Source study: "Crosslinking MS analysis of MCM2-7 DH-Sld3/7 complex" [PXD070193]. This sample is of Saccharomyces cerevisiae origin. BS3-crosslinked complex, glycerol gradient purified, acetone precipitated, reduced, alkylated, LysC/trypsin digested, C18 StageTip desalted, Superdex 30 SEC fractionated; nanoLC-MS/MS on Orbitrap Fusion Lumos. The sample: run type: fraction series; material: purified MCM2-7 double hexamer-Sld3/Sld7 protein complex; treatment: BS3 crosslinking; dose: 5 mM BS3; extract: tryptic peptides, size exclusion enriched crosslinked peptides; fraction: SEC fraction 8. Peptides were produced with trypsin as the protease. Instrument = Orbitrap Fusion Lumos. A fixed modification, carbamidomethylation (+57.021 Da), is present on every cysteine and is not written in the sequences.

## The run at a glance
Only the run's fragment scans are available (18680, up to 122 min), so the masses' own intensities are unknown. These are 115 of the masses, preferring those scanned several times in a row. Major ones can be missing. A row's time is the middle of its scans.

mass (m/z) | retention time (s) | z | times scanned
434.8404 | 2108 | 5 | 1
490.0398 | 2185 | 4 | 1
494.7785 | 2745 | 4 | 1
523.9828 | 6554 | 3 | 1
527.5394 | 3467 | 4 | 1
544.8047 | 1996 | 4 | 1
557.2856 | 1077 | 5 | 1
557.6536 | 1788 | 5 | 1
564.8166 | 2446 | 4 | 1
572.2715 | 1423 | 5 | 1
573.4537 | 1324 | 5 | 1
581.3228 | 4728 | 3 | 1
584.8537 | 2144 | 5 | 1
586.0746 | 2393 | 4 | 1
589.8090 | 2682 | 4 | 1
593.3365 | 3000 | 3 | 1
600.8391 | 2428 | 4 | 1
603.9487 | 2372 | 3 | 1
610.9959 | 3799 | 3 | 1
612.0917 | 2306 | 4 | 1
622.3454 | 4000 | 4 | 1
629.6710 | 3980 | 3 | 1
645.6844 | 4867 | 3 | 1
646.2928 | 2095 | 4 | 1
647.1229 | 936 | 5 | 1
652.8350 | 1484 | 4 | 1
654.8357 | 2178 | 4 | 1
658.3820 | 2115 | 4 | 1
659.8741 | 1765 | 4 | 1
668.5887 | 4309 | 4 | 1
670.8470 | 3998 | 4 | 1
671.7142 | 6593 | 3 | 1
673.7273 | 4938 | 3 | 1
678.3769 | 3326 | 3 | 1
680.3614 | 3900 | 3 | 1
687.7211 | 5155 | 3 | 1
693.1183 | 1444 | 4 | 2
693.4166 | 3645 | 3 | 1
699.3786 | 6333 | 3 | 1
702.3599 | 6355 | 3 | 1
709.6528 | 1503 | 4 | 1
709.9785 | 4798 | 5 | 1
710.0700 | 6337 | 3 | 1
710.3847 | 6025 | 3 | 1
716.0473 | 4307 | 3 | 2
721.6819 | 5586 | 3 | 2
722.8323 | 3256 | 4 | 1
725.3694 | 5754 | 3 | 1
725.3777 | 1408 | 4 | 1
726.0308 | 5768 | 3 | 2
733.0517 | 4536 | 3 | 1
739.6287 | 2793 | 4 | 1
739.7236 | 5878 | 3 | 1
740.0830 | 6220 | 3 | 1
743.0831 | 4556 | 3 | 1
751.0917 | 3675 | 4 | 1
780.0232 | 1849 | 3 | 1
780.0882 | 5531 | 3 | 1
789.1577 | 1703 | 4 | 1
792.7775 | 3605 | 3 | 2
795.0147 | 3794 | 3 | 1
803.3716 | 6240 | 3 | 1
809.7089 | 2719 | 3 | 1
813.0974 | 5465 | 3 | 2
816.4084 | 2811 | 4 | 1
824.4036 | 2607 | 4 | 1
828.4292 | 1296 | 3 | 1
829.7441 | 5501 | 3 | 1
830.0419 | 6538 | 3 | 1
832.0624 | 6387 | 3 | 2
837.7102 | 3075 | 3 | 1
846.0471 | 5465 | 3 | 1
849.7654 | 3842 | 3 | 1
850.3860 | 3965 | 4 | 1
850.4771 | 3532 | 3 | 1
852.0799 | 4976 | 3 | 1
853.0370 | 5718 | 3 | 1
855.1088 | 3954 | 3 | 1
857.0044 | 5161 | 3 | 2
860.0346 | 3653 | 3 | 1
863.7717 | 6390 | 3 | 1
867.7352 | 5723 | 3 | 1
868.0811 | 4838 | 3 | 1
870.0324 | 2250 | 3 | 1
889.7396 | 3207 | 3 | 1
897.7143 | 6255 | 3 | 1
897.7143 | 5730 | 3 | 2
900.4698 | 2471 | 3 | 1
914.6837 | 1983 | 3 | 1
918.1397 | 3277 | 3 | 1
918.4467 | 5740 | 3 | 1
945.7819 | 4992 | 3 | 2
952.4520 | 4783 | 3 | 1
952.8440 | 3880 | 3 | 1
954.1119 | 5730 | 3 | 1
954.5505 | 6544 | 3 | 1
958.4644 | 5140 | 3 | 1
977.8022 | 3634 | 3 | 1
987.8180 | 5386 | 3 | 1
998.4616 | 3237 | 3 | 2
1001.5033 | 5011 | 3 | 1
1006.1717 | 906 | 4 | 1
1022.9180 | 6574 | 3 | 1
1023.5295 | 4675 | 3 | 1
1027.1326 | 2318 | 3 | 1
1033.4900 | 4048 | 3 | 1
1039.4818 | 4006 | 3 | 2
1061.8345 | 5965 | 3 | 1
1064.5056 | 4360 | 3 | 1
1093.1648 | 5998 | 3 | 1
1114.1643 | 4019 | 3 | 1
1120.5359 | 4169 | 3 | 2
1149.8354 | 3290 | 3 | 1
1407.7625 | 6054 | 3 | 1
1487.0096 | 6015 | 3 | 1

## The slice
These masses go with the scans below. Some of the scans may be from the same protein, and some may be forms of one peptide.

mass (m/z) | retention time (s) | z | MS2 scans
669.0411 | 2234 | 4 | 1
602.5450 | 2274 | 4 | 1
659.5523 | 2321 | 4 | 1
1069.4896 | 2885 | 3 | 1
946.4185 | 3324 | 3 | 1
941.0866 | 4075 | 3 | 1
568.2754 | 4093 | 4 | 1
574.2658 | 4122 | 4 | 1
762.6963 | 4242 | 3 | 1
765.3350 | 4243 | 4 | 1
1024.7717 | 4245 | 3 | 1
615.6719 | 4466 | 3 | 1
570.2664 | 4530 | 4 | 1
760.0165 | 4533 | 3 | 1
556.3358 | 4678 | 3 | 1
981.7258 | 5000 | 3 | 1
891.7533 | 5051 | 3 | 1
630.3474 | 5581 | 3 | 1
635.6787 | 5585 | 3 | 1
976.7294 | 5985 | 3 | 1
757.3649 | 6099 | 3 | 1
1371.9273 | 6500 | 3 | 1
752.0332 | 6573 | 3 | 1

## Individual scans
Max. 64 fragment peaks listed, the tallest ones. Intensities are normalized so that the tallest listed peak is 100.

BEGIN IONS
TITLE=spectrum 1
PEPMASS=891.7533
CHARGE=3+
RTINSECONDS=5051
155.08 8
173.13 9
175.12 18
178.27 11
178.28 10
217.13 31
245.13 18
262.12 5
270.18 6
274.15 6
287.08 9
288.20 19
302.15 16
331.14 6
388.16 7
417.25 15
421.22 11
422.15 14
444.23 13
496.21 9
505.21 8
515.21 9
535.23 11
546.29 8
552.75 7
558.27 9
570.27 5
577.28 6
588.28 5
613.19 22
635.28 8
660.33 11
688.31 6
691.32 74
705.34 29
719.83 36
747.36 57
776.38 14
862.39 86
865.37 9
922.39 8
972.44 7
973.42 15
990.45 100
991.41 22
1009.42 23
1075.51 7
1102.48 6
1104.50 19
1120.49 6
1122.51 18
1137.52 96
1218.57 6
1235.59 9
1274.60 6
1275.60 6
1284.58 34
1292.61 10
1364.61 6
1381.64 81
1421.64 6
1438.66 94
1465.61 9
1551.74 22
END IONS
Proposed peptide: FNCLK[Acetyl]CGSILGPFFQDSNEEIR
Certainty: 90%
Source protein: DNA replication licensing factor MCM2 (MCM2, P29469)
Labelled peaks: 990.45 = y8 | 1137.52 = y9 | 1438.66 = y12 | 862.39 = y7 | 1381.64 = y11 | 691.32 = y11++ | 747.36 = y6 | 719.83 = y12++ | 1284.58 = y10 | 217.13 = int. PF-CO | 705.34 = b5 | 1009.42 = b8 | 1551.74 = y13 | 991.41 = b8-H2O | 1104.50 = b9-H2O | 288.20 = y2 | 175.12 = y1 | 1122.51 = b9 | 245.13 = int. PF | 302.15 = int. GPF | 417.25 = y3 | 973.42 = y8-NH3 | 422.15 = b3 | 776.38 = y13++ | 444.23 = int. CLK[Acetyl] | 535.23 = b4 | 660.33 = y5 | 1292.61 = b11 | 496.21 = b8-H2O++ | 558.27 = int. NCLK[Acetyl] | 865.37 = b6 | 1235.59 = b10 | 922.39 = b7 | 546.29 = y4 | 505.21 = b8++ | 155.08 = int. GP | 635.28 = int. PFFQD | 972.44 = y8-H2O | 388.16 = int. NCL | 552.75 = b9-H2O++ | 1421.64 = y12-NH3 | 1364.61 = y11-NH3 | 331.14 = int. K[Acetyl]C | 1275.60 = b11-NH3 | 1274.60 = b11-H2O | 1120.49 = y9-NH3 | 1218.57 = b10-NH3 | 688.31 = b5-NH3 | 262.12 = b2

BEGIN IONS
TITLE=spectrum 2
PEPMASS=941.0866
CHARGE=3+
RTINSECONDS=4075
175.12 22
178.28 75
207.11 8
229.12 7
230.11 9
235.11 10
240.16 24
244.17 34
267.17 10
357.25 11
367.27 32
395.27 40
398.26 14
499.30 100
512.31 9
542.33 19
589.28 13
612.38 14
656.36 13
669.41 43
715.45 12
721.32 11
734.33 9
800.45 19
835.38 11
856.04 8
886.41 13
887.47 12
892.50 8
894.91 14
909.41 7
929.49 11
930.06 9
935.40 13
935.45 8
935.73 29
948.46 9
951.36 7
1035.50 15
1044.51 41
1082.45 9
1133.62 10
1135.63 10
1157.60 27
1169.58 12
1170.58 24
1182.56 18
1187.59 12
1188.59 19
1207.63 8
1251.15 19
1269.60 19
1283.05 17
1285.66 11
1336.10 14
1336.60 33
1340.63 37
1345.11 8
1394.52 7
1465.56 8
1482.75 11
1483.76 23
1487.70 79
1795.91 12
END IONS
Proposed peptide: AYIDDEDEEQEGAAQLDEMGLPVQR
Certainty: 99%
Source protein: DNA replication licensing factor MCM2 (MCM2, P29469)
Labelled peaks: 499.30 = y4 | 669.41 = y6 | 1044.51 = y9 | 1157.60 = y10 | 175.12 = y1 | 800.45 = y7 | 612.38 = y5 | 1285.66 = y11 | 929.49 = y8 | 235.11 = b2 | 1465.56 = b13 | 207.11 = a2 | 951.36 = b8 | 1394.52 = b12

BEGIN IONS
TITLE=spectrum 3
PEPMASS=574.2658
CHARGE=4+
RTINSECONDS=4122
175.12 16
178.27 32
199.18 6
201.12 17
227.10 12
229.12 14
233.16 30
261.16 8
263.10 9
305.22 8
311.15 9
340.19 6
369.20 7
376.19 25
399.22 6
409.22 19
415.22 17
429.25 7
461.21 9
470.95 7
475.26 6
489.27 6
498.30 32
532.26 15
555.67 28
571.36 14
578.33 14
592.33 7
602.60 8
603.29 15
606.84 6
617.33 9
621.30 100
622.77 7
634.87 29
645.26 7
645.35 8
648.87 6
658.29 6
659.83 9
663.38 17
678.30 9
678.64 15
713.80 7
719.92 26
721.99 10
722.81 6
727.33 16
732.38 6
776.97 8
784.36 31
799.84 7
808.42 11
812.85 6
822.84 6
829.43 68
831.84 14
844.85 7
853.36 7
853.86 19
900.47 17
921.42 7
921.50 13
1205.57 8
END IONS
Proposed peptide: IFDLVAM[Oxidation]EATELHYPDYAR and an aluminium ion in place of three protons (+23.958 Da), position not fixed by the fragments
Certainty: 90%
Source protein: DNA replication licensing factor MCM2 (MCM2, P29469)
Labelled peaks: 621.30 = y5 | 784.36 = y6 | 233.16 = a2 | 376.19 = b3 | 409.22 = y3 | 853.86 = y14++ | 415.22 = int. ATEL | 175.12 = y1 | 603.29 = y5-H2O | 678.64 = y17+++ | 311.15 = y5++ | 461.21 = y7++ | 261.16 = b2 | 602.60 = y15+++ | 921.42 = y7 | 844.85 = y14-H2O++ | 475.26 = int. FDLV | 489.27 = b4 | 399.22 = int. DLVA

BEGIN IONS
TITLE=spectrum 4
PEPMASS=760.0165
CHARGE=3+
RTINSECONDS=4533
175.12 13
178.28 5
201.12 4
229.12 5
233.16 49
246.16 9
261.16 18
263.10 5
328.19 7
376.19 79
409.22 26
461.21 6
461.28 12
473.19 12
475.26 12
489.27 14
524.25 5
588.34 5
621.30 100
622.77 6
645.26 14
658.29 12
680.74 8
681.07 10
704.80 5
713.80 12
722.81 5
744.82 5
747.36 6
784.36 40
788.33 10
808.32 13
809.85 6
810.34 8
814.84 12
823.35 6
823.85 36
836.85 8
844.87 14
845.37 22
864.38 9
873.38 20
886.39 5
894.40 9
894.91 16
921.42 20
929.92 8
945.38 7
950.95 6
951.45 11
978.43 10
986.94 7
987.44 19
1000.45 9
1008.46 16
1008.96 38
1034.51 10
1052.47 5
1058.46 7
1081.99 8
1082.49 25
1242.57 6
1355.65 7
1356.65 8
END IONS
Compared with scan 3, this peptide measures about 16.01 Da lighter. Recurring here: scan 3's b3, b4, y1, y3, y5, y6, y7 and y7++.
Proposed peptide: IFDLVAMEATELHYPDYAR, carrying an aluminium ion in place of three protons (+23.958 Da) at an undetermined site
Certainty: 90%
Source protein: DNA replication licensing factor MCM2 (MCM2, P29469)
Labelled peaks: 621.30 = y5 | 376.19 = b3 | 233.16 = a2 | 784.36 = y6 | 409.22 = y3 | 921.42 = y7 | 261.16 = b2 | 489.27 = b4 | 175.12 = y1 | 475.26 = int. FDLV | 461.28 = a4 | 1034.51 = y8 | 246.16 = y2 | 1000.45 = y17-H2O++ | 836.85 = y14-H2O++ | 810.34 = y13++ | 328.19 = int. DLV | 461.21 = y7++ | 524.25 = y4 | 886.39 = y15-H2O++ | 744.82 = y12++ | 229.12 = int. DL | 263.10 = int. FD | 588.34 = b5 | 1052.47 = b18++ | 201.12 = int. DL-CO

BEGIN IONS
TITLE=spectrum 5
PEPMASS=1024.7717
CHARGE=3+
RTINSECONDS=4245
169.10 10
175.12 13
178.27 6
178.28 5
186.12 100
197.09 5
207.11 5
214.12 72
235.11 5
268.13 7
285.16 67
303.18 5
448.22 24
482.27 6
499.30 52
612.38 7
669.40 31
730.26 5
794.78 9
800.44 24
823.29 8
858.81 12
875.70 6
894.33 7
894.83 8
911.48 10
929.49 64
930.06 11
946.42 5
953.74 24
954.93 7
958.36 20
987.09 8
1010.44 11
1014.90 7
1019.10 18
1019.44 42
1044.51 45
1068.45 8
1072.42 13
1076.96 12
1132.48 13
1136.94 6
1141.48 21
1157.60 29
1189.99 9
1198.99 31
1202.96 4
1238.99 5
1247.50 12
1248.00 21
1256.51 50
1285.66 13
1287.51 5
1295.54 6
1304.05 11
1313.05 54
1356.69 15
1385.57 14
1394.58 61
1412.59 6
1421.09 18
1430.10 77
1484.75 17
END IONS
Compared with scan 2, the neutral mass is about 251.06 Da heavier. Shared peaks include scan 2's y4, y5, y6, y7, y8, y9, y10 and y11.
Proposed peptide: NVAYIDDEDEEQEGAAQLDEMGLPVQR plus a calcium ion in place of two protons (+37.947 Da), site not determined
Certainty: 90%
Source protein: DNA replication licensing factor MCM2 (MCM2, P29469)
Labelled peaks: 186.12 = a2 | 1430.10 = y25++ | 214.12 = b2 | 285.16 = b3 | 929.49 = y8 | 1394.58 = y24++ | 1313.05 = y23++ | 499.30 = y4 | 1256.51 = y22++ | 1044.51 = y9 | 1019.44 = y18++ | 669.40 = y6 | 1198.99 = y21++ | 1157.60 = y10 | 800.44 = y7 | 953.74 = y25+++ | 448.22 = b4 | 1141.48 = y20++ | 1248.00 = y22-NH3++ | 1421.09 = y25-H2O++ | 1019.10 = precursor-NH3+++ | 1484.75 = y14 | 1356.69 = y12 | 1385.57 = y24-H2O++ | 1285.66 = y11 | 1132.48 = y20-H2O++ | 175.12 = y1 | 1076.96 = y19++ | 1247.50 = y22-H2O++ | 930.06 = y24+++ | 1010.44 = y18-H2O++ | 1304.05 = y23-H2O++ | 911.48 = y8-H2O | 1189.99 = y21-H2O++ | 1068.45 = y19-NH3++ | 954.93 = y17++ | 268.13 = b3-NH3 | 612.38 = y5 | 482.27 = y4-NH3 | 197.09 = b2-NH3 | 303.18 = y2 | 207.11 = int. AY-CO | 235.11 = int. AY

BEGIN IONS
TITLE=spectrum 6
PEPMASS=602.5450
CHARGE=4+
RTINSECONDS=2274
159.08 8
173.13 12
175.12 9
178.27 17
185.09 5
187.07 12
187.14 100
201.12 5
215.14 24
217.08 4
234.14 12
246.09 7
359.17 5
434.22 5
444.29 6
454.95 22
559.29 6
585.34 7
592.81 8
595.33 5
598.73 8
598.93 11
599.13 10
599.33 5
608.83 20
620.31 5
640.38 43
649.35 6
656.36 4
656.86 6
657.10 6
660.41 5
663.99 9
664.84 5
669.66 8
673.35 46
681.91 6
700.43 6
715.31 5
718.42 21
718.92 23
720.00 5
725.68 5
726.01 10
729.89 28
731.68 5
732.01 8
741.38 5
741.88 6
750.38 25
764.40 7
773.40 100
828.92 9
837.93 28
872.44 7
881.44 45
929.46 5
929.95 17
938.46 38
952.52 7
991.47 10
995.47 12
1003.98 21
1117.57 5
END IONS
Proposed peptide: TLGEMNSESLEVNYRHLAESK
Certainty: 99%
Source protein: DNA replication licensing factor MCM2 (MCM2, P29469)
Labelled peaks: 187.14 = a2 | 773.40 = y13++ | 673.35 = y11++ | 881.44 = y15++ | 938.46 = y16++ | 729.89 = y12++ | 837.93 = y14++ | 215.14 = b2 | 1003.98 = y17++ | 608.83 = y10++ | 929.95 = y16-NH3++ | 173.13 = int. SL-CO | 995.47 = y17-NH3++ | 187.07 = int. GE | 234.14 = y2 | 828.92 = y14-H2O++ | 159.08 = int. GE-CO | 732.01 = y19+++ isotope | 669.66 = y17+++ | 246.09 = int. MN | 872.44 = y15-H2O++ | 764.40 = y13-H2O++ | 559.29 = y9++ | 201.12 = int. SL | 1117.57 = y9 | 715.31 = b7-H2O | 929.46 = y16-H2O++ | 434.22 = y4 | 731.68 = y19+++ | 217.08 = int. SE

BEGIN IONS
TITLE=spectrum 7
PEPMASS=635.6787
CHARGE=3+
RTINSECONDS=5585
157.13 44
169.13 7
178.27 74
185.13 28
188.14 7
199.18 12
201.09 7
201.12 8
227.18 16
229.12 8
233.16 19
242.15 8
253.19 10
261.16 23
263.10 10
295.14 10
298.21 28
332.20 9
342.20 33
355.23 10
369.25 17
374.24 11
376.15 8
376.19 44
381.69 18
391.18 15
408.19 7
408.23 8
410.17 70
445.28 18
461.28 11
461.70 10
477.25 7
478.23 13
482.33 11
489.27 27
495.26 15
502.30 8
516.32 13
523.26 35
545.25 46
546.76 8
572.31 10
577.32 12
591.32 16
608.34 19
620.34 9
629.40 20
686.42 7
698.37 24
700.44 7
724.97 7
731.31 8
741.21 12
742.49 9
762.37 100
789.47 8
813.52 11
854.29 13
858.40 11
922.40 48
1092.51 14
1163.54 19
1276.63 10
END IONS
Proposed peptide: AILALFLAK[Acetyl]CPEEM[Oxidation]LK
Certainty: 90%
Source protein: DNA replication licensing factor MCM2 (MCM2, P29469)
Labelled peaks: 762.37 = y6 | 922.40 = y7 | 157.13 = a2 | 298.21 = b3 | 185.13 = b2 | 698.37 = y6-CH4SO | 629.40 = b6 | 1163.54 = y9 | 445.28 = int. LALF | 381.69 = y6++ | 369.25 = b4 | 1092.51 = y8 | 813.52 = b8 | 374.24 = int. LFL | 858.40 = y7-CH4SO | 482.33 = b5 | 1276.63 = y10 | 461.70 = y7++ | 355.23 = int. LAK[Acetyl] | 332.20 = int. ALF | 742.49 = b7 | 546.76 = y8++ | 502.30 = int. FLAK[Acetyl]

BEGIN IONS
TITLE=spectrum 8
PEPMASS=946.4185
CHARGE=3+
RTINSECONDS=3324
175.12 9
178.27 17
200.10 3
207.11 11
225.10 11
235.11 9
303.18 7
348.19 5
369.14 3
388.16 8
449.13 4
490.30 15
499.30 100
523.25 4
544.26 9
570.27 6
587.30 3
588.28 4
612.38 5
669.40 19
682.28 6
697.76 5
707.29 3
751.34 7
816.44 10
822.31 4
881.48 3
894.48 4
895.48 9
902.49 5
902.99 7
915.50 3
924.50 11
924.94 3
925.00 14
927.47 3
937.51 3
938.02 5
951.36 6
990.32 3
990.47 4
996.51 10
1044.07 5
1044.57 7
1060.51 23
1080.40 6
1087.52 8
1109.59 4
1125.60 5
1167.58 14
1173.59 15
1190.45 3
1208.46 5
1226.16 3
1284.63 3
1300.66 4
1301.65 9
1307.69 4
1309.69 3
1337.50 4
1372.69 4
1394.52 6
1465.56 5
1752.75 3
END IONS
Compared with scan 2, this peptide measures about 16.00 Da heavier. Recurring here: that scan's b2, b8, b12, b13, y1, y4, y5 and y6. Moved by the same mass: that scan's y7 to 816.44, y9 to 1060.51, y10 to 1173.59, y11 to 1301.65.
Proposed peptide: AYIDDEDEEQEGAAQLDEM[Oxidation]GLPVQR
Certainty: 99%
Source protein: DNA replication licensing factor MCM2 (MCM2, P29469)
Labelled peaks: 499.30 = y4 | 1060.51 = y9 | 669.40 = y6 | 1173.59 = y10 | 207.11 = a2 | 996.51 = y9-CH4SO | 816.44 = y7 | 175.12 = y1 | 235.11 = b2 | 1301.65 = y11 | 303.18 = y2 | 951.36 = b8 | 1394.52 = b12 | 1080.40 = b9 | 1208.46 = b10 | 1465.56 = b13 | 348.19 = b3 | 612.38 = y5 | 1337.50 = b11 | 1109.59 = y10-CH4SO | 1372.69 = y12 | 449.13 = int. DEM[Oxidation]G | 822.31 = b7 | 587.30 = y10++ | 200.10 = int. AQ | 881.48 = y8-CH4SO | 927.47 = y8-H2O | 707.29 = b6 | 1284.63 = y11-NH3 | 1190.45 = b10-H2O

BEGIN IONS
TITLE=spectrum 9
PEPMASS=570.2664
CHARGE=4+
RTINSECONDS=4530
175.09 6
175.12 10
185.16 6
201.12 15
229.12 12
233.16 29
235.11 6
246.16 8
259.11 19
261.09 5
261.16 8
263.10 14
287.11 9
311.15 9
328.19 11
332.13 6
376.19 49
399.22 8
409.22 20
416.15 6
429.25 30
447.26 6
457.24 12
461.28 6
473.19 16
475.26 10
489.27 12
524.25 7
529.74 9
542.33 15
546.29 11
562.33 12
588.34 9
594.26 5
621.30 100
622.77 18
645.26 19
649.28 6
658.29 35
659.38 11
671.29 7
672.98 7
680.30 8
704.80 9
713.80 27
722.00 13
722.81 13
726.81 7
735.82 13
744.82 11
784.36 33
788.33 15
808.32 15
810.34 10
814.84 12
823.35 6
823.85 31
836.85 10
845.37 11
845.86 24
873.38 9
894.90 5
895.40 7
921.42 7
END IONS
The same neutral mass as scan 4, at another charge and at about the same time. The peaks in common include that scan's y2, y3, y4, y5, y6, y7, y12++ and y13++.
Proposed peptide: IFDLVAMEATELHYPDYAR and an aluminium ion in place of three protons (+23.958 Da), position not fixed by the fragments
Certainty: 90%
Source protein: DNA replication licensing factor MCM2 (MCM2, P29469)
Labelled peaks: 621.30 = y5 | 376.19 = b3 | 784.36 = y6 | 233.16 = a2 | 845.86 = y14++ | 409.22 = y3 | 201.12 = int. DL-CO | 263.10 = int. FD | 735.82 = y12-H2O++ | 229.12 = int. DL | 489.27 = b4 | 659.38 = b6 | 744.82 = y12++ | 328.19 = int. DLV | 836.85 = y14-H2O++ | 475.26 = int. FDLV | 810.34 = y13++ | 175.12 = y1 | 311.15 = y5++ | 588.34 = b5 | 261.16 = b2 | 246.16 = y2 | 399.22 = int. DLVA | 680.30 = y11++ | 921.42 = y7 | 671.29 = y11-H2O++ | 524.25 = y4 | 895.40 = y15++ | 461.28 = a4 | 332.13 = int. AME | 235.11 = int. YA | 261.09 = int. ME | 594.26 = y9++

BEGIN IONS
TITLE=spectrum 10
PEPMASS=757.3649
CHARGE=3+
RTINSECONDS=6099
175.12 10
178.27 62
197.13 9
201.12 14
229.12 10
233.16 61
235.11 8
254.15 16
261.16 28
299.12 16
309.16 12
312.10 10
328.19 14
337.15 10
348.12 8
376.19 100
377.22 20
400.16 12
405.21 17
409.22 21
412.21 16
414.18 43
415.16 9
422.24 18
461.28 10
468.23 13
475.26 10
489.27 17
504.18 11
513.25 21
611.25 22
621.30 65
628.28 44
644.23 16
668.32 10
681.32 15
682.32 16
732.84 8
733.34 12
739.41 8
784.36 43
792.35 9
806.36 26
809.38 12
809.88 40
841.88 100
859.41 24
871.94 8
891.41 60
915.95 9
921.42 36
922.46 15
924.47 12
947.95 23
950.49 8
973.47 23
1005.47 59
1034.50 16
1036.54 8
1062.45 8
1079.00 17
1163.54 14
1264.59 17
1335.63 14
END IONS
Relative to scan 3, the neutral mass is about 23.96 Da lighter. Shared peaks include scan 3's b2, b3, b4, y1, y3, y5, y6 and y7. Moved by the same mass, divided by the ion's charge: that scan's y14++ to 841.88.
Proposed peptide: IFDLVAM[Oxidation]EATELHYPDYAR
Certainty: 99%
Source protein: DNA replication licensing factor MCM2 (MCM2, P29469)
Labelled peaks: 841.88 = y14++ | 376.19 = b3 | 621.30 = y5 | 233.16 = a2 | 891.41 = y15++ | 1005.47 = y17++ | 784.36 = y6 | 809.88 = y14-CH4SO++ | 921.42 = y7 | 261.16 = b2 | 806.36 = y13++ | 859.41 = y15-CH4SO++ | 947.95 = y16++ | 973.47 = y17-CH4SO++ | 409.22 = y3 | 1264.59 = y10 | 489.27 = b4 | 1079.00 = y18++ | 1034.50 = y8 | 201.12 = int. DL-CO | 1335.63 = y11 | 328.19 = int. DLV | 1163.54 = y9 | 733.34 = y12++ isotope | 229.12 = int. DL | 475.26 = int. FDLV | 461.28 = a4 | 175.12 = y1 | 668.32 = y11++ | 915.95 = y16-CH4SO++ | 732.84 = y12++ | 348.12 = int. AM[Oxidation]E | 235.11 = int. YA

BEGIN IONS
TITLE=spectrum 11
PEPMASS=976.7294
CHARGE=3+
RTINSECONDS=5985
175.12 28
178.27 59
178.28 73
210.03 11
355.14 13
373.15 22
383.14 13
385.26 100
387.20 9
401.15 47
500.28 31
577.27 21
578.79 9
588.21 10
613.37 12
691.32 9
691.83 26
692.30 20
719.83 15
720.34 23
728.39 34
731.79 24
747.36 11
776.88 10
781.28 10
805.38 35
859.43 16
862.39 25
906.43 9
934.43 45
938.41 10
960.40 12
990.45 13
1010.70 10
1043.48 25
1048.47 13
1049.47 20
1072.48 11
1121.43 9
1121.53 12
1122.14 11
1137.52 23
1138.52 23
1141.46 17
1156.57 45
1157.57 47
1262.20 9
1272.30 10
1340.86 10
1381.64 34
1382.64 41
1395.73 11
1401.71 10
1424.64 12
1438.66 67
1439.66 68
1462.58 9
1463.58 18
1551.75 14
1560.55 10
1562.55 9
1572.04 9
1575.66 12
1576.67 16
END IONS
Proposed peptide: RQYEDLENS[Phospho]DDDLLS[Phospho]DMDIDPLR at M+1
Certainty: 99%
Source protein: DNA replication licensing factor MCM2 (MCM2, P29469)
Labelled peaks: 385.26 = y3 | 1157.57 = y10-H3PO4 isotope | 934.43 = b7 | 1156.57 = y10-H3PO4 | 805.38 = b6 | 728.39 = y6 | 500.28 = y4 | 175.12 = y1 | 1043.48 = y9-H3PO4 | 731.79 = b12-H3PO4++ | 577.27 = b4 | 692.30 = b5 | 1049.47 = b8 isotope | 1463.58 = b12-H3PO4 isotope | 1141.46 = y9 | 859.43 = y7 | 1576.67 = b13-H3PO4 isotope | 1048.47 = b8 | 1575.66 = b13-H3PO4 | 613.37 = y5 | 1560.55 = b12 | 1462.58 = b12-H3PO4 | 906.43 = a7 | 578.79 = y10-H3PO4++

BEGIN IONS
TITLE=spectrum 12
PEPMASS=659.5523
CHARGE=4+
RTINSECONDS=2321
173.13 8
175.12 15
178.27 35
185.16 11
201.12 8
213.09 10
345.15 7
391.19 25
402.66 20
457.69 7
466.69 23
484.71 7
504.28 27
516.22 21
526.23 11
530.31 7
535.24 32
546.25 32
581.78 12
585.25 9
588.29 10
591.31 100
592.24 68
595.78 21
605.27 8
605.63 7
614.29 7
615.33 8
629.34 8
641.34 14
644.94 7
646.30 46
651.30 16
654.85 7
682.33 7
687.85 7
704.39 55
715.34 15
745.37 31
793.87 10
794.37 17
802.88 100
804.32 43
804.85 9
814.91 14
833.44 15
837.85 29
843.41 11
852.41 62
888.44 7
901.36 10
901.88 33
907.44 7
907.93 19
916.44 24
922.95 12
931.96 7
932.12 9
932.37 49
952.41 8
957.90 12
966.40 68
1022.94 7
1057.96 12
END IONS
Proposed peptide: [Acetyl]-DRYDPDQVDDREQQELSLSER
Certainty: 50%
Other contenders: anything else [50%]
Source protein: DNA replication licensing factor MCM2 (MCM2, P29469), if the peptide is right
Labelled peaks: 802.88 = y13++ | 591.31 = y5 | 592.24 = b4 | 966.40 = b15++ | 852.41 = y14++ | 704.39 = y6 | 932.37 = b7 | 804.32 = b6 | 901.88 = b14++ | 745.37 = y12++ | 837.85 = b13++ | 504.28 = y4 | 391.19 = y3 | 916.44 = y15++ | 466.69 = b7++ | 516.22 = b8++ | 402.66 = b6++ | 907.93 = y15-NH3++ | 794.37 = y13-NH3++ | 833.44 = y7 | 175.12 = y1 | 1057.96 = b17-NH3++ | 957.90 = b15-NH3++ | 843.41 = y14-H2O++ | 213.09 = int. DP | 793.87 = y13-H2O++ | 173.13 = int. LS-CO | 201.12 = int. LS | 907.44 = y15-H2O++ | 1022.94 = b16++ | 345.15 = b5++ | 687.85 = y11++ | 457.69 = b7-H2O++

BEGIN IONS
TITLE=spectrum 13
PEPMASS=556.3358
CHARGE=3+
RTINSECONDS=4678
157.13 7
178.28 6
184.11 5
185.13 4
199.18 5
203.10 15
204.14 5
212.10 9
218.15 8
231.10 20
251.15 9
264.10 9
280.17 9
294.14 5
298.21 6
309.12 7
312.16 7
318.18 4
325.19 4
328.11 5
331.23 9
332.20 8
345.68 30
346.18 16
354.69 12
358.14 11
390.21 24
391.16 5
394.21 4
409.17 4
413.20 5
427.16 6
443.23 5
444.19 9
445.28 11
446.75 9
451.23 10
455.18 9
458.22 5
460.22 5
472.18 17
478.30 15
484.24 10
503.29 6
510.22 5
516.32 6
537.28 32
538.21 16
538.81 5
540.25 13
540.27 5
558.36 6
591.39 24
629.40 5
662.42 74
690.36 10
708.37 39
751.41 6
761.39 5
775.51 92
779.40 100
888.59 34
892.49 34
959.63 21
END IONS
Proposed peptide: HLAESK[Acetyl]AILALFLAK
Certainty: 90%
Source protein: DNA replication licensing factor MCM2 (MCM2, P29469)
Labelled peaks: 779.40 = b7 | 775.51 = y7 | 662.42 = y6 | 708.37 = b6 | 892.49 = b8 | 888.59 = y8 | 345.68 = b6-H2O++ | 591.39 = y5 | 390.21 = b7++ | 959.63 = y9 | 346.18 = b6-NH3++ | 478.30 = y4 | 354.69 = b6++ | 445.28 = int. LALF | 690.36 = b6-H2O | 451.23 = b4 | 251.15 = b2 | 446.75 = b8++ | 331.23 = y3 | 218.15 = y2 | 332.20 = int. ALF | 157.13 = int. LA-CO | 751.41 = a7 | 298.21 = int. AIL | 503.29 = b9++ | 458.22 = int. AESK[Acetyl] | 761.39 = b7-H2O | 538.81 = b10++ | 185.13 = int. LA

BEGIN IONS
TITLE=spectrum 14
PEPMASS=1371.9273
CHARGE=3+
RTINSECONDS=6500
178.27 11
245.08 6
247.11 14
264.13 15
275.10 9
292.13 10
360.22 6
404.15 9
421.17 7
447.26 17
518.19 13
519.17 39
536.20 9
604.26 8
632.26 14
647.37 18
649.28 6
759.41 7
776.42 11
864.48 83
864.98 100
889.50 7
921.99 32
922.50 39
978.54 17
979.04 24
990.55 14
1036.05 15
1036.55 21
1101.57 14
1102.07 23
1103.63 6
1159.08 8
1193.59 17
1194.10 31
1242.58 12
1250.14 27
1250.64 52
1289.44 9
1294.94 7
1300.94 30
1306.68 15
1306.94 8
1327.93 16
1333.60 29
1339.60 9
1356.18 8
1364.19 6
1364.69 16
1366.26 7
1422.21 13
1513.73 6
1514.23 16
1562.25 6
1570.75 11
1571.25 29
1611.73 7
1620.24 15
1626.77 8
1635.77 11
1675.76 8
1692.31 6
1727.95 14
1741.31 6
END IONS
Proposed peptide: QYEDLENS[Phospho]DDDLLS[Phospho]DMDIDPLREELTLESLSNVK
Certainty: 99%
Source protein: DNA replication licensing factor MCM2 (MCM2, P29469)
Labelled peaks: 864.98 = y15++ isotope | 864.48 = y15++ | 1250.64 = y22-H3PO4++ isotope | 922.50 = y16++ isotope | 519.17 = b4-NH3 | 921.99 = y16++ | 1194.10 = y21-H3PO4++ isotope | 1250.14 = y22-H3PO4++ | 979.04 = y17++ isotope | 1102.07 = y19++ isotope | 1036.55 = y18++ isotope | 647.37 = y6 | 978.54 = y17++ | 447.26 = y4 | 1193.59 = y21-H3PO4++ | 1364.69 = y24-H3PO4++ isotope | 1306.68 = y23-H3PO4++ | 264.13 = a2 | 1036.05 = y18++ | 1727.95 = y15 | 1101.57 = y19++ | 632.26 = b5-NH3 | 990.55 = y9 | 518.19 = b4-H2O | 1242.58 = y21++ | 776.42 = y7 | 292.13 = b2 | 404.15 = b3-NH3 | 536.20 = b4 | 275.10 = b2-NH3 | 1159.08 = y20++ | 889.50 = y8 | 421.17 = b3 | 759.41 = y13++ | 1366.26 = precursor-NH3+++ | 245.08 = int. ED | 360.22 = y3 | 649.28 = b5 | 1364.19 = y24-H3PO4++ | 1103.63 = y10

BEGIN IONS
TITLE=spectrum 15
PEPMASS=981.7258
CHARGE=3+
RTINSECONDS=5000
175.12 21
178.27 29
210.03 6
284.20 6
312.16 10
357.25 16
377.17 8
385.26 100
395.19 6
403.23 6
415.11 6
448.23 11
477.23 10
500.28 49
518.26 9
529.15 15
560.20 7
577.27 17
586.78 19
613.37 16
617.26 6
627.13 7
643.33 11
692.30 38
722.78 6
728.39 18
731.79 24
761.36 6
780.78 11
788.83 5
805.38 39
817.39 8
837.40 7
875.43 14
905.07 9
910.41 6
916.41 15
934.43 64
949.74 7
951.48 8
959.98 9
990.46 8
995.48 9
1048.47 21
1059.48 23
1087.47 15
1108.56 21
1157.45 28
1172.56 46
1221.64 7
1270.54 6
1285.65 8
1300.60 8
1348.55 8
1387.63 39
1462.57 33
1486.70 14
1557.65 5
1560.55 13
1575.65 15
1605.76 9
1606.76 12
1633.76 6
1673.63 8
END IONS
Proposed peptide: RQYEDLENS[Phospho]DDDLLS[Phospho]DM[Oxidation]DIDPLR
Certainty: 99%
Source protein: DNA replication licensing factor MCM2 (MCM2, P29469)
Labelled peaks: 385.26 = y3 | 934.43 = b7 | 500.28 = y4 | 1172.56 = y10-H3PO4 | 805.38 = b6 | 692.30 = b5 | 1462.57 = b12-H3PO4 | 1157.45 = y9 | 731.79 = b12-H3PO4++ | 1059.48 = y9-H3PO4 | 1048.47 = b8 | 175.12 = y1 | 586.78 = y10-H3PO4++ | 728.39 = y6 | 577.27 = b4 | 613.37 = y5 | 1575.65 = b13-H3PO4 | 916.41 = b7-H2O | 875.43 = y7 | 1560.55 = b12 | 780.78 = b12++ | 448.23 = b3 | 643.33 = y11-H3PO4++ | 1673.63 = b13 | 1285.65 = y11-H3PO4 | 990.46 = y8 | 1270.54 = y10

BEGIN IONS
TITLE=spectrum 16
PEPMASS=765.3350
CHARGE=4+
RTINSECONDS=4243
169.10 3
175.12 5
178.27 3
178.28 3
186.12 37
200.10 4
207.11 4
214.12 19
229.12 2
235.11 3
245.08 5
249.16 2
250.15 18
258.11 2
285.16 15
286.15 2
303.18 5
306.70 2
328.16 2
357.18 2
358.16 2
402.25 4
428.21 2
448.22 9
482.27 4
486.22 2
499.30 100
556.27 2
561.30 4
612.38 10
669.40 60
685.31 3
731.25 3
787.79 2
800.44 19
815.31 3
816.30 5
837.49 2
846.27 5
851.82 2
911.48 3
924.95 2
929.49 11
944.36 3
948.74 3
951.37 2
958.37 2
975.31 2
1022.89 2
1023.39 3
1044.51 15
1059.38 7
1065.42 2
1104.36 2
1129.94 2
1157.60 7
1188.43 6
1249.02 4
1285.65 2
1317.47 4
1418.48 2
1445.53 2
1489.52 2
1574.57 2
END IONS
Compared with scan 5, this peptide measures about 13.98 Da lighter. The peaks in common include that scan's y4, y5, y6, y7, y8, y9, y10 and y11.
Proposed peptide: NVAYIDDEDEEQEGAAQLDEMGLPVQR + an aluminium ion in place of three protons (+23.958 Da) (site open)
Certainty: 90%
Source protein: DNA replication licensing factor MCM2 (MCM2, P29469)
Labelled peaks: 499.30 = y4 | 669.40 = y6 | 186.12 = a2 | 214.12 = b2 | 800.44 = y7 | 250.15 = y4++ | 1044.51 = y9 | 285.16 = b3 | 929.49 = y8 | 612.38 = y5 | 448.22 = b4 | 1157.60 = y10 | 1059.38 = b9 | 1188.43 = b10 | 175.12 = y1 | 245.08 = int. ED | 303.18 = y2 | 1317.47 = b11 | 561.30 = b5 | 402.25 = y3 | 482.27 = y4-NH3 | 207.11 = int. AY-CO | 200.10 = int. AQ | 911.48 = y8-H2O | 944.36 = b8 | 815.31 = b7 | 235.11 = int. AY | 428.21 = int. AQLD | 1445.53 = b12 | 357.18 = int. QLD | 286.15 = y2-NH3 | 358.16 = int. LDE | 229.12 = int. ID | 258.11 = int. EQ | 1574.57 = b13 | 1285.65 = y11 | 486.22 = int. QLDE | 306.70 = y5++ | 328.16 = int. GAAQ

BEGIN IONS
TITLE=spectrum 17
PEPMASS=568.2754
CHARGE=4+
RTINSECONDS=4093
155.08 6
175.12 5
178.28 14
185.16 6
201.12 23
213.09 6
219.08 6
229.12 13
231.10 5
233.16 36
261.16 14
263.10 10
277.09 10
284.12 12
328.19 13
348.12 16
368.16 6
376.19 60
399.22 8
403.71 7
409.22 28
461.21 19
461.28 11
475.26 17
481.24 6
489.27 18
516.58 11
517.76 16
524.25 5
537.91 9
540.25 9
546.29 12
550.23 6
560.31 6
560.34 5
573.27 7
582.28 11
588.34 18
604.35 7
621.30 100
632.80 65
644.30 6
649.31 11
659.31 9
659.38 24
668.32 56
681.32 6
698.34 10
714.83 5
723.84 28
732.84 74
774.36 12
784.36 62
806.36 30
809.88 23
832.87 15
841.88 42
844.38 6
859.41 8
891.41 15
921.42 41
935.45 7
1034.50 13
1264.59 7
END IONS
The same neutral mass as scan 10, in a different charge state, but 33 min earlier. The peaks in common include scan 10's y7, y8, y10, y11++, y12++, y13++, y14++ and y15++.
Proposed peptide: IFDLVAM[Oxidation]EATELHYPDYAR
Certainty: 99%
Source protein: DNA replication licensing factor MCM2 (MCM2, P29469)
Labelled peaks: 621.30 = y5 | 732.84 = y12++ | 632.80 = y10++ | 784.36 = y6 | 376.19 = b3 | 668.32 = y11++ | 841.88 = y14++ | 921.42 = y7 | 233.16 = a2 | 806.36 = y13++ | 723.84 = y12-H2O++ | 409.22 = y3 | 659.38 = b6 | 809.88 = y14-CH4SO++ | 201.12 = int. DL-CO | 461.21 = y7++ | 489.27 = b4 | 588.34 = b5 | 475.26 = int. FDLV | 517.76 = y8++ | 348.12 = int. AM[Oxidation]E | 891.41 = y15++ | 832.87 = y14-H2O++ | 261.16 = b2 | 229.12 = int. DL | 328.19 = int. DLV | 1034.50 = y8 | 774.36 = y13-CH4SO++ | 582.28 = y9++ | 461.28 = a4 | 263.10 = int. FD | 277.09 = int. M[Oxidation]E | 537.91 = y13+++ | 659.31 = y11-H2O++ | 859.41 = y15-CH4SO++ | 399.22 = int. DLVA | 935.45 = b8 | 1264.59 = y10 | 573.27 = y9-H2O++ | 219.08 = int. AM[Oxidation] | 481.24 = int. TELH | 213.09 = int. PD | 175.12 = y1 | 560.34 = a5 | 524.25 = y4 | 231.10 = int. TE

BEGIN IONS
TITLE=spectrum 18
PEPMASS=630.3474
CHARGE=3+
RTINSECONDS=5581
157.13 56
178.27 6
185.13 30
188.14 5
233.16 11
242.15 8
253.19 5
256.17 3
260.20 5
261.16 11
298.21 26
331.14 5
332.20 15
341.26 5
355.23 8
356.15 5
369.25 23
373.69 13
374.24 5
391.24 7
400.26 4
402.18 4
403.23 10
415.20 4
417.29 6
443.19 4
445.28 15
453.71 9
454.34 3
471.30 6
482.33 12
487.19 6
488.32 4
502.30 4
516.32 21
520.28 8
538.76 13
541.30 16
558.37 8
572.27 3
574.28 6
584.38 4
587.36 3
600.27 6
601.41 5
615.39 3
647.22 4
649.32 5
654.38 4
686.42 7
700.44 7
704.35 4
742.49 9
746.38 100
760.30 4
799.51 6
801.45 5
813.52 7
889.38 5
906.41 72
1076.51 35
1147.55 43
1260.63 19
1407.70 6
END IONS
Relative to scan 7, the neutral mass is about 15.99 Da lighter. Recurring here: that scan's b2, b3, b4, b5, b7 and b8. Moved by the same mass, divided by the ion's charge: that scan's y6 to 746.38, y6++ to 373.69, y7 to 906.41, y7++ to 453.71, y8 to 1076.51.
Proposed peptide: AILALFLAK[Acetyl]CPEEMLK
Certainty: 90%
Source protein: DNA replication licensing factor MCM2 (MCM2, P29469)
Labelled peaks: 746.38 = y6 | 906.41 = y7 | 157.13 = a2 | 1147.55 = y9 | 1076.51 = y8 | 185.13 = b2 | 298.21 = b3 | 369.25 = b4 | 1260.63 = y10 | 445.28 = int. LALF | 332.20 = int. ALF | 538.76 = y8++ | 373.69 = y6++ | 482.33 = b5 | 261.16 = int. LF | 233.16 = int. LF-CO | 453.71 = y7++ | 742.49 = b7 | 242.15 = int. AK[Acetyl] | 355.23 = int. LAK[Acetyl] | 520.28 = y4 | 813.52 = b8 | 391.24 = y3 | 600.27 = int. PEEML | 1407.70 = y11 | 487.19 = int. PEEM | 574.28 = y9++ | 356.15 = int. PEE | 889.38 = y7-NH3 | 260.20 = y2 | 374.24 = int. LFL | 649.32 = y5 | 331.14 = int. K[Acetyl]C | 341.26 = a4 | 704.35 = y11++ | 502.30 = int. FLAK[Acetyl] | 402.18 = int. AK[Acetyl]C | 454.34 = a5

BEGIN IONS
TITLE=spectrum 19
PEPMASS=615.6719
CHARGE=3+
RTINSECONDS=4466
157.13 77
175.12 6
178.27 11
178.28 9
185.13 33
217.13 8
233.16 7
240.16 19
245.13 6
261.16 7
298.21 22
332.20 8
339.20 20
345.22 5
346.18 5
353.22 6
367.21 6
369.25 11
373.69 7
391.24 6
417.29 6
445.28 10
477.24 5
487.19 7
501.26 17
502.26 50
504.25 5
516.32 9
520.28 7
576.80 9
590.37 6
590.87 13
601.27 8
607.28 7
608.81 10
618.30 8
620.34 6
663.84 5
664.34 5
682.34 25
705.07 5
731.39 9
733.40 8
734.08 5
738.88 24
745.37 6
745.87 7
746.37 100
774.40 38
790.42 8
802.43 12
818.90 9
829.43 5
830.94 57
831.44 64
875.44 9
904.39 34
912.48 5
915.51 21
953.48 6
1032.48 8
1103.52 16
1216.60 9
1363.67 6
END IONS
Proposed peptide: AILALFLAKCPE[Dehydrated]EM[Oxidation]LK
Certainty: 35%
Other contenders: AILALFLAKCPEE[Dehydrated]M[Oxidation]LK [35%]; AILALFLAKCP[Oxidation]E[Dehydrated]EMLK [15%]
The peaks do not settle the modification site.
Source protein: DNA replication licensing factor MCM2 (MCM2, P29469)
Labelled peaks under the best match: 157.13 = a2 | 831.44 = y14++ isotope | 830.94 = y14++ | 774.40 = y13++ | 904.39 = y7 | 185.13 = b2 | 682.34 = y11++ | 738.88 = y12++ | 298.21 = b3 | 1103.52 = y9 | 369.25 = b4 | 608.81 = y10++ | 445.28 = int. LALF | 576.80 = y10-CH4SO++ | 1216.60 = y10 | 332.20 = int. ALF | 1032.48 = y8 | 1363.67 = y11

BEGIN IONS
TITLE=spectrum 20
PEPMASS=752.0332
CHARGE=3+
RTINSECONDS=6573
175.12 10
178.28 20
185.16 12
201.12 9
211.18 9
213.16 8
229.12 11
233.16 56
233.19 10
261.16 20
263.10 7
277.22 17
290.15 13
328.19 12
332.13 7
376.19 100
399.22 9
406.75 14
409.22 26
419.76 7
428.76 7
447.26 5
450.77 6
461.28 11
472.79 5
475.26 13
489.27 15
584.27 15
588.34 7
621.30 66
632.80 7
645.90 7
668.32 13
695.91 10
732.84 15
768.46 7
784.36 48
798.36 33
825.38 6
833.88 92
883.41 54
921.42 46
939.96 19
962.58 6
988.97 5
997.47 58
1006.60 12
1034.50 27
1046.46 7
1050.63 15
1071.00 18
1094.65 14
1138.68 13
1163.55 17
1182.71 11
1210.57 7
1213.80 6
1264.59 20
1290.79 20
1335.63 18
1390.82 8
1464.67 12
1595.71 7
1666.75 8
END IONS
Against scan 17, the neutral mass is about 15.99 Da lighter. Recurring here: that scan's y5, y6, y7, y8, y10, y10++, y11++ and y12++. Moved by the same mass, divided by the ion's charge: that scan's y13++ to 798.36, y14++ to 833.88, y15++ to 883.41.
Proposed peptide: IFDLVAMEATELHYPDYAR
Certainty: 99%
Source protein: DNA replication licensing factor MCM2 (MCM2, P29469)
Labelled peaks: 376.19 = b3 | 833.88 = y14++ | 621.30 = y5 | 997.47 = y17++ | 233.16 = a2 | 883.41 = y15++ | 784.36 = y6 | 921.42 = y7 | 798.36 = y13++ | 1034.50 = y8 | 409.22 = y3 | 261.16 = b2 | 1264.59 = y10 | 939.96 = y16++ | 1335.63 = y11 | 1071.00 = y18++ | 1163.55 = y9 | 732.84 = y12++ | 489.27 = b4 | 475.26 = int. FDLV | 668.32 = y11++ | 185.16 = int. LV-CO | 328.19 = int. DLV | 1464.67 = y12 | 229.12 = int. DL | 461.28 = a4 | 175.12 = y1 | 399.22 = int. DLVA | 201.12 = int. DL-CO | 213.16 = int. LV | 1666.75 = y14 | 1595.71 = y13 | 332.13 = int. AME | 632.80 = y10++ | 588.34 = b5 | 263.10 = int. FD | 988.97 = y17-NH3++

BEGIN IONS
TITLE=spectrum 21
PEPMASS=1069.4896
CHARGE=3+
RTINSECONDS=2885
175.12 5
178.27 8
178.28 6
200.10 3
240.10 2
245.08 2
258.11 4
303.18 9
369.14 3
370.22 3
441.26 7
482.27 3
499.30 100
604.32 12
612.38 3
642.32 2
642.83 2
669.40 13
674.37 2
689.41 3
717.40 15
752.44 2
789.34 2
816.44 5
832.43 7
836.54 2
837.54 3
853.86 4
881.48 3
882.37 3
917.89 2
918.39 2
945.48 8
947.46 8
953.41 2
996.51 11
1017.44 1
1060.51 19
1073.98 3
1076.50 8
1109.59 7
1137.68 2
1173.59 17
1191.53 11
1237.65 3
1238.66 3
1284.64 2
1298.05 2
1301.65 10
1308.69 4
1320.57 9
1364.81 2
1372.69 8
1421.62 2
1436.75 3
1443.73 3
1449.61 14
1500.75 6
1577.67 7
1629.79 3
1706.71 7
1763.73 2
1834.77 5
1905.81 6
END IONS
Against scan 8, the neutral mass is about 369.21 Da heavier. The peaks in common include that scan's y4, y5, y6, y7, y9, y10, y11 and y12. Shifted by that mass: scan 8's b2 to 604.32 (b5 here), b3 to 717.40 (b6 here), b6 to 1076.50 (b9 here), b7 to 1191.53 (b10 here), b8 to 1320.57 (b11 here).
Proposed peptide: RNVAYIDDEDEEQEGAAQLDEM[Oxidation]GLPVQR
Certainty: 99%
Source protein: DNA replication licensing factor MCM2 (MCM2, P29469)
Labelled peaks: 499.30 = y4 | 1060.51 = y9 | 1173.59 = y10 | 717.40 = b6 | 1449.61 = b12 | 669.40 = y6 | 604.32 = b5 | 996.51 = y9-CH4SO | 1191.53 = b10 | 1301.65 = y11 | 1320.57 = b11 | 303.18 = y2 | 1372.69 = y12 | 945.48 = y8 | 947.46 = b8 | 1076.50 = b9 | 1577.67 = b13 | 832.43 = b7 | 1109.59 = y10-CH4SO | 1706.71 = b14 | 441.26 = b4 | 1500.75 = y14 | 1905.81 = b17 | 816.44 = y7 | 1834.77 = b16 | 175.12 = y1 | 1308.69 = y12-CH4SO | 258.11 = int. EQ | 853.86 = b14++ | 689.41 = a6 | 882.37 = b15++ | 482.27 = y4-NH3 | 1436.75 = y14-CH4SO | 612.38 = y5 | 1238.66 = y11-CH4SO isotope | 1237.65 = y11-CH4SO | 370.22 = b3 | 200.10 = int. AQ | 1629.79 = y15 | 1073.98 = b19++ | 1443.73 = y13 | 881.48 = y8-CH4SO | 642.83 = y11-H2O++ isotope | 789.34 = b13++ | 953.41 = b17++ | 752.44 = y7-CH4SO | 918.39 = b16++ isotope | 240.10 = int. EQ-H2O | 642.32 = y11-H2O++ | 1763.73 = b15 | 917.89 = b16++ | 245.08 = int. DE | 1421.62 = a12 | 1298.05 = b23++ | 1017.44 = b18++

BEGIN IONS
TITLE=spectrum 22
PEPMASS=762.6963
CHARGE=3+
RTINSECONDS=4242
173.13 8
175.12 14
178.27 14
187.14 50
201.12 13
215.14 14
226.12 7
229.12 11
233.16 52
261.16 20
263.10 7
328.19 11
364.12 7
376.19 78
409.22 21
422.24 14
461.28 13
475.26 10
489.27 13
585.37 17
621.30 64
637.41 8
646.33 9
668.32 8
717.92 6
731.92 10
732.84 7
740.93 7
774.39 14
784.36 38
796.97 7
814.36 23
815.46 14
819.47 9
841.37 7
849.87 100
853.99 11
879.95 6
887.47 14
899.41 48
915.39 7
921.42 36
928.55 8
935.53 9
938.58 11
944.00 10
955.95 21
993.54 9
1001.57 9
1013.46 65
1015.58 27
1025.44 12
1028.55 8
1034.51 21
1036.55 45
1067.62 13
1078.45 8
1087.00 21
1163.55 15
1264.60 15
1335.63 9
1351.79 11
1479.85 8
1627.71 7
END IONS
Compared with scan 20, the neutral mass is about 31.99 Da heavier. Shared peaks include scan 20's y6, y7, y8, y9, y10, y11, y11++ and y12++. Shifted by that mass, divided by the ion's charge: that scan's y13 to 1627.71, y13++ to 814.36, y14++ to 849.87, y15++ to 899.41, y16++ to 955.95.
Proposed peptide: IFDLVAM[Dioxidation]EATELHYPDYAR
Certainty: 90%
Source protein: DNA replication licensing factor MCM2 (MCM2, P29469)
Labelled peaks: 849.87 = y14++ | 376.19 = b3 | 1013.46 = y17++ | 621.30 = y5 | 233.16 = a2 | 899.41 = y15++ | 784.36 = y6 | 921.42 = y7 | 814.36 = y13++ | 955.95 = y16++ | 409.22 = y3 | 1034.51 = y8 | 1087.00 = y18++ | 261.16 = b2 | 1264.60 = y10 | 1163.55 = y9 | 175.12 = y1 | 489.27 = b4 | 461.28 = a4 | 201.12 = int. DL-CO | 328.19 = int. DLV | 229.12 = int. DL | 475.26 = int. FDLV | 1335.63 = y11 | 668.32 = y11++ | 364.12 = int. AM[Dioxidation]E | 263.10 = int. FD | 732.84 = y12++ | 1627.71 = y13 | 841.37 = y14-NH3++

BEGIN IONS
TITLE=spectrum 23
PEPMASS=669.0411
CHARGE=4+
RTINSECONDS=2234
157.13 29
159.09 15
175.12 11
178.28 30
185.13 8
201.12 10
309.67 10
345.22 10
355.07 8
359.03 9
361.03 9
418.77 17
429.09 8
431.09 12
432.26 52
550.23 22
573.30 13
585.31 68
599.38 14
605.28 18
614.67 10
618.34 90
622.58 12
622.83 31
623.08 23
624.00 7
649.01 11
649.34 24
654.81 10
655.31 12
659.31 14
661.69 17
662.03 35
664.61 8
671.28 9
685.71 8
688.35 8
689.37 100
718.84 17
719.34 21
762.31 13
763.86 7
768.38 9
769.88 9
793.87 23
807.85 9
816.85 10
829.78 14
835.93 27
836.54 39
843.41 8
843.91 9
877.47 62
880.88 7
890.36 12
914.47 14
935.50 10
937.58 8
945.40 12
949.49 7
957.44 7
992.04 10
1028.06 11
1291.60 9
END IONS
Proposed peptide: DRYDPDQVDDREQQELS[Phospho]LSER
Certainty: 45%
Other contenders: DRYDPDQVDDREQQELSLS[Phospho]ER [45%]
The peaks do not settle the modification site.
Source protein: DNA replication licensing factor MCM2 (MCM2, P29469)
Labelled peaks under the best match: 793.87 = y13-H3PO4++ | 550.23 = b4 | 762.31 = b6 | 573.30 = y5-H3PO4 | 890.36 = b7 | 945.40 = b15++ | 175.12 = y1 | 816.85 = b13++ | 671.28 = y5 | 843.91 = y14-H3PO4++ isotope | 807.85 = b13-H2O++ | 843.41 = y14-H3PO4++ | 880.88 = b14++

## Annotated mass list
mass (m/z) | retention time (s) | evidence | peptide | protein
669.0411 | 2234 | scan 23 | DRYDPDQVDDREQQELS[Phospho]LSER (site uncertain) | MCM2
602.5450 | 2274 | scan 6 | TLGEMNSESLEVNYRHLAESK | MCM2
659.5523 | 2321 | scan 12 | [Acetyl]-DRYDPDQVDDREQQELSLSER (uncertain) | MCM2, if the peptide is right
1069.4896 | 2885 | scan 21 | RNVAYIDDEDEEQEGAAQLDEM[Oxidation]GLPVQR | MCM2
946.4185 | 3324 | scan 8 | AYIDDEDEEQEGAAQLDEM[Oxidation]GLPVQR | MCM2
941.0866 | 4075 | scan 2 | AYIDDEDEEQEGAAQLDEMGLPVQR | MCM2
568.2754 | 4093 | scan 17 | IFDLVAM[Oxidation]EATELHYPDYAR | MCM2
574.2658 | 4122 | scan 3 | IFDLVAM[Oxidation]EATELHYPDYAR, carrying an aluminium ion in place of three protons (+23.958 Da) at an undetermined site | MCM2
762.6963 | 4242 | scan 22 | IFDLVAM[Dioxidation]EATELHYPDYAR | MCM2
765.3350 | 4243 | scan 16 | NVAYIDDEDEEQEGAAQLDEMGLPVQR and an aluminium ion in place of three protons (+23.958 Da), position not fixed by the fragments | MCM2
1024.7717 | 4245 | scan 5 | NVAYIDDEDEEQEGAAQLDEMGLPVQR with a calcium ion in place of two protons (+37.947 Da); the site is not settled | MCM2
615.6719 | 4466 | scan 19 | AILALFLAKCPE[Dehydrated]EM[Oxidation]LK (site uncertain) | MCM2
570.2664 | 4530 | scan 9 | IFDLVAMEATELHYPDYAR with an aluminium ion in place of three protons (+23.958 Da) (unlocalised) | MCM2
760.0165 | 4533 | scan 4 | IFDLVAMEATELHYPDYAR with an aluminium ion in place of three protons (+23.958 Da); the site is not settled | MCM2
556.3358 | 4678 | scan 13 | HLAESK[Acetyl]AILALFLAK | MCM2
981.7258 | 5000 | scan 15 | RQYEDLENS[Phospho]DDDLLS[Phospho]DM[Oxidation]DIDPLR | MCM2
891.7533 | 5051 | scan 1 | FNCLK[Acetyl]CGSILGPFFQDSNEEIR | MCM2
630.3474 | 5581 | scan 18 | AILALFLAK[Acetyl]CPEEMLK | MCM2
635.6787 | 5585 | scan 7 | AILALFLAK[Acetyl]CPEEM[Oxidation]LK | MCM2
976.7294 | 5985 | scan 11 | RQYEDLENS[Phospho]DDDLLS[Phospho]DMDIDPLR at M+1 | MCM2
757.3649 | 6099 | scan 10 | IFDLVAM[Oxidation]EATELHYPDYAR | MCM2
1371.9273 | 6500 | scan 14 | QYEDLENS[Phospho]DDDLLS[Phospho]DMDIDPLREELTLESLSNVK | MCM2
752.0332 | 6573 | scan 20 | IFDLVAMEATELHYPDYAR | MCM2

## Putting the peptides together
- Scans 1, 2, 3, 4, 5, 6, 7, 8, 9, 10, 11, 13, 14, 15, 16, 17, 18, 19, 20, 21, 22 and 23: 11 peptides of DNA replication licensing factor MCM2 (MCM2, P29469). These scans cover residues 89-109, 124-151, 156-190, 233-288 and 339-360 of its 868 residues. Scan 12 may belong here too.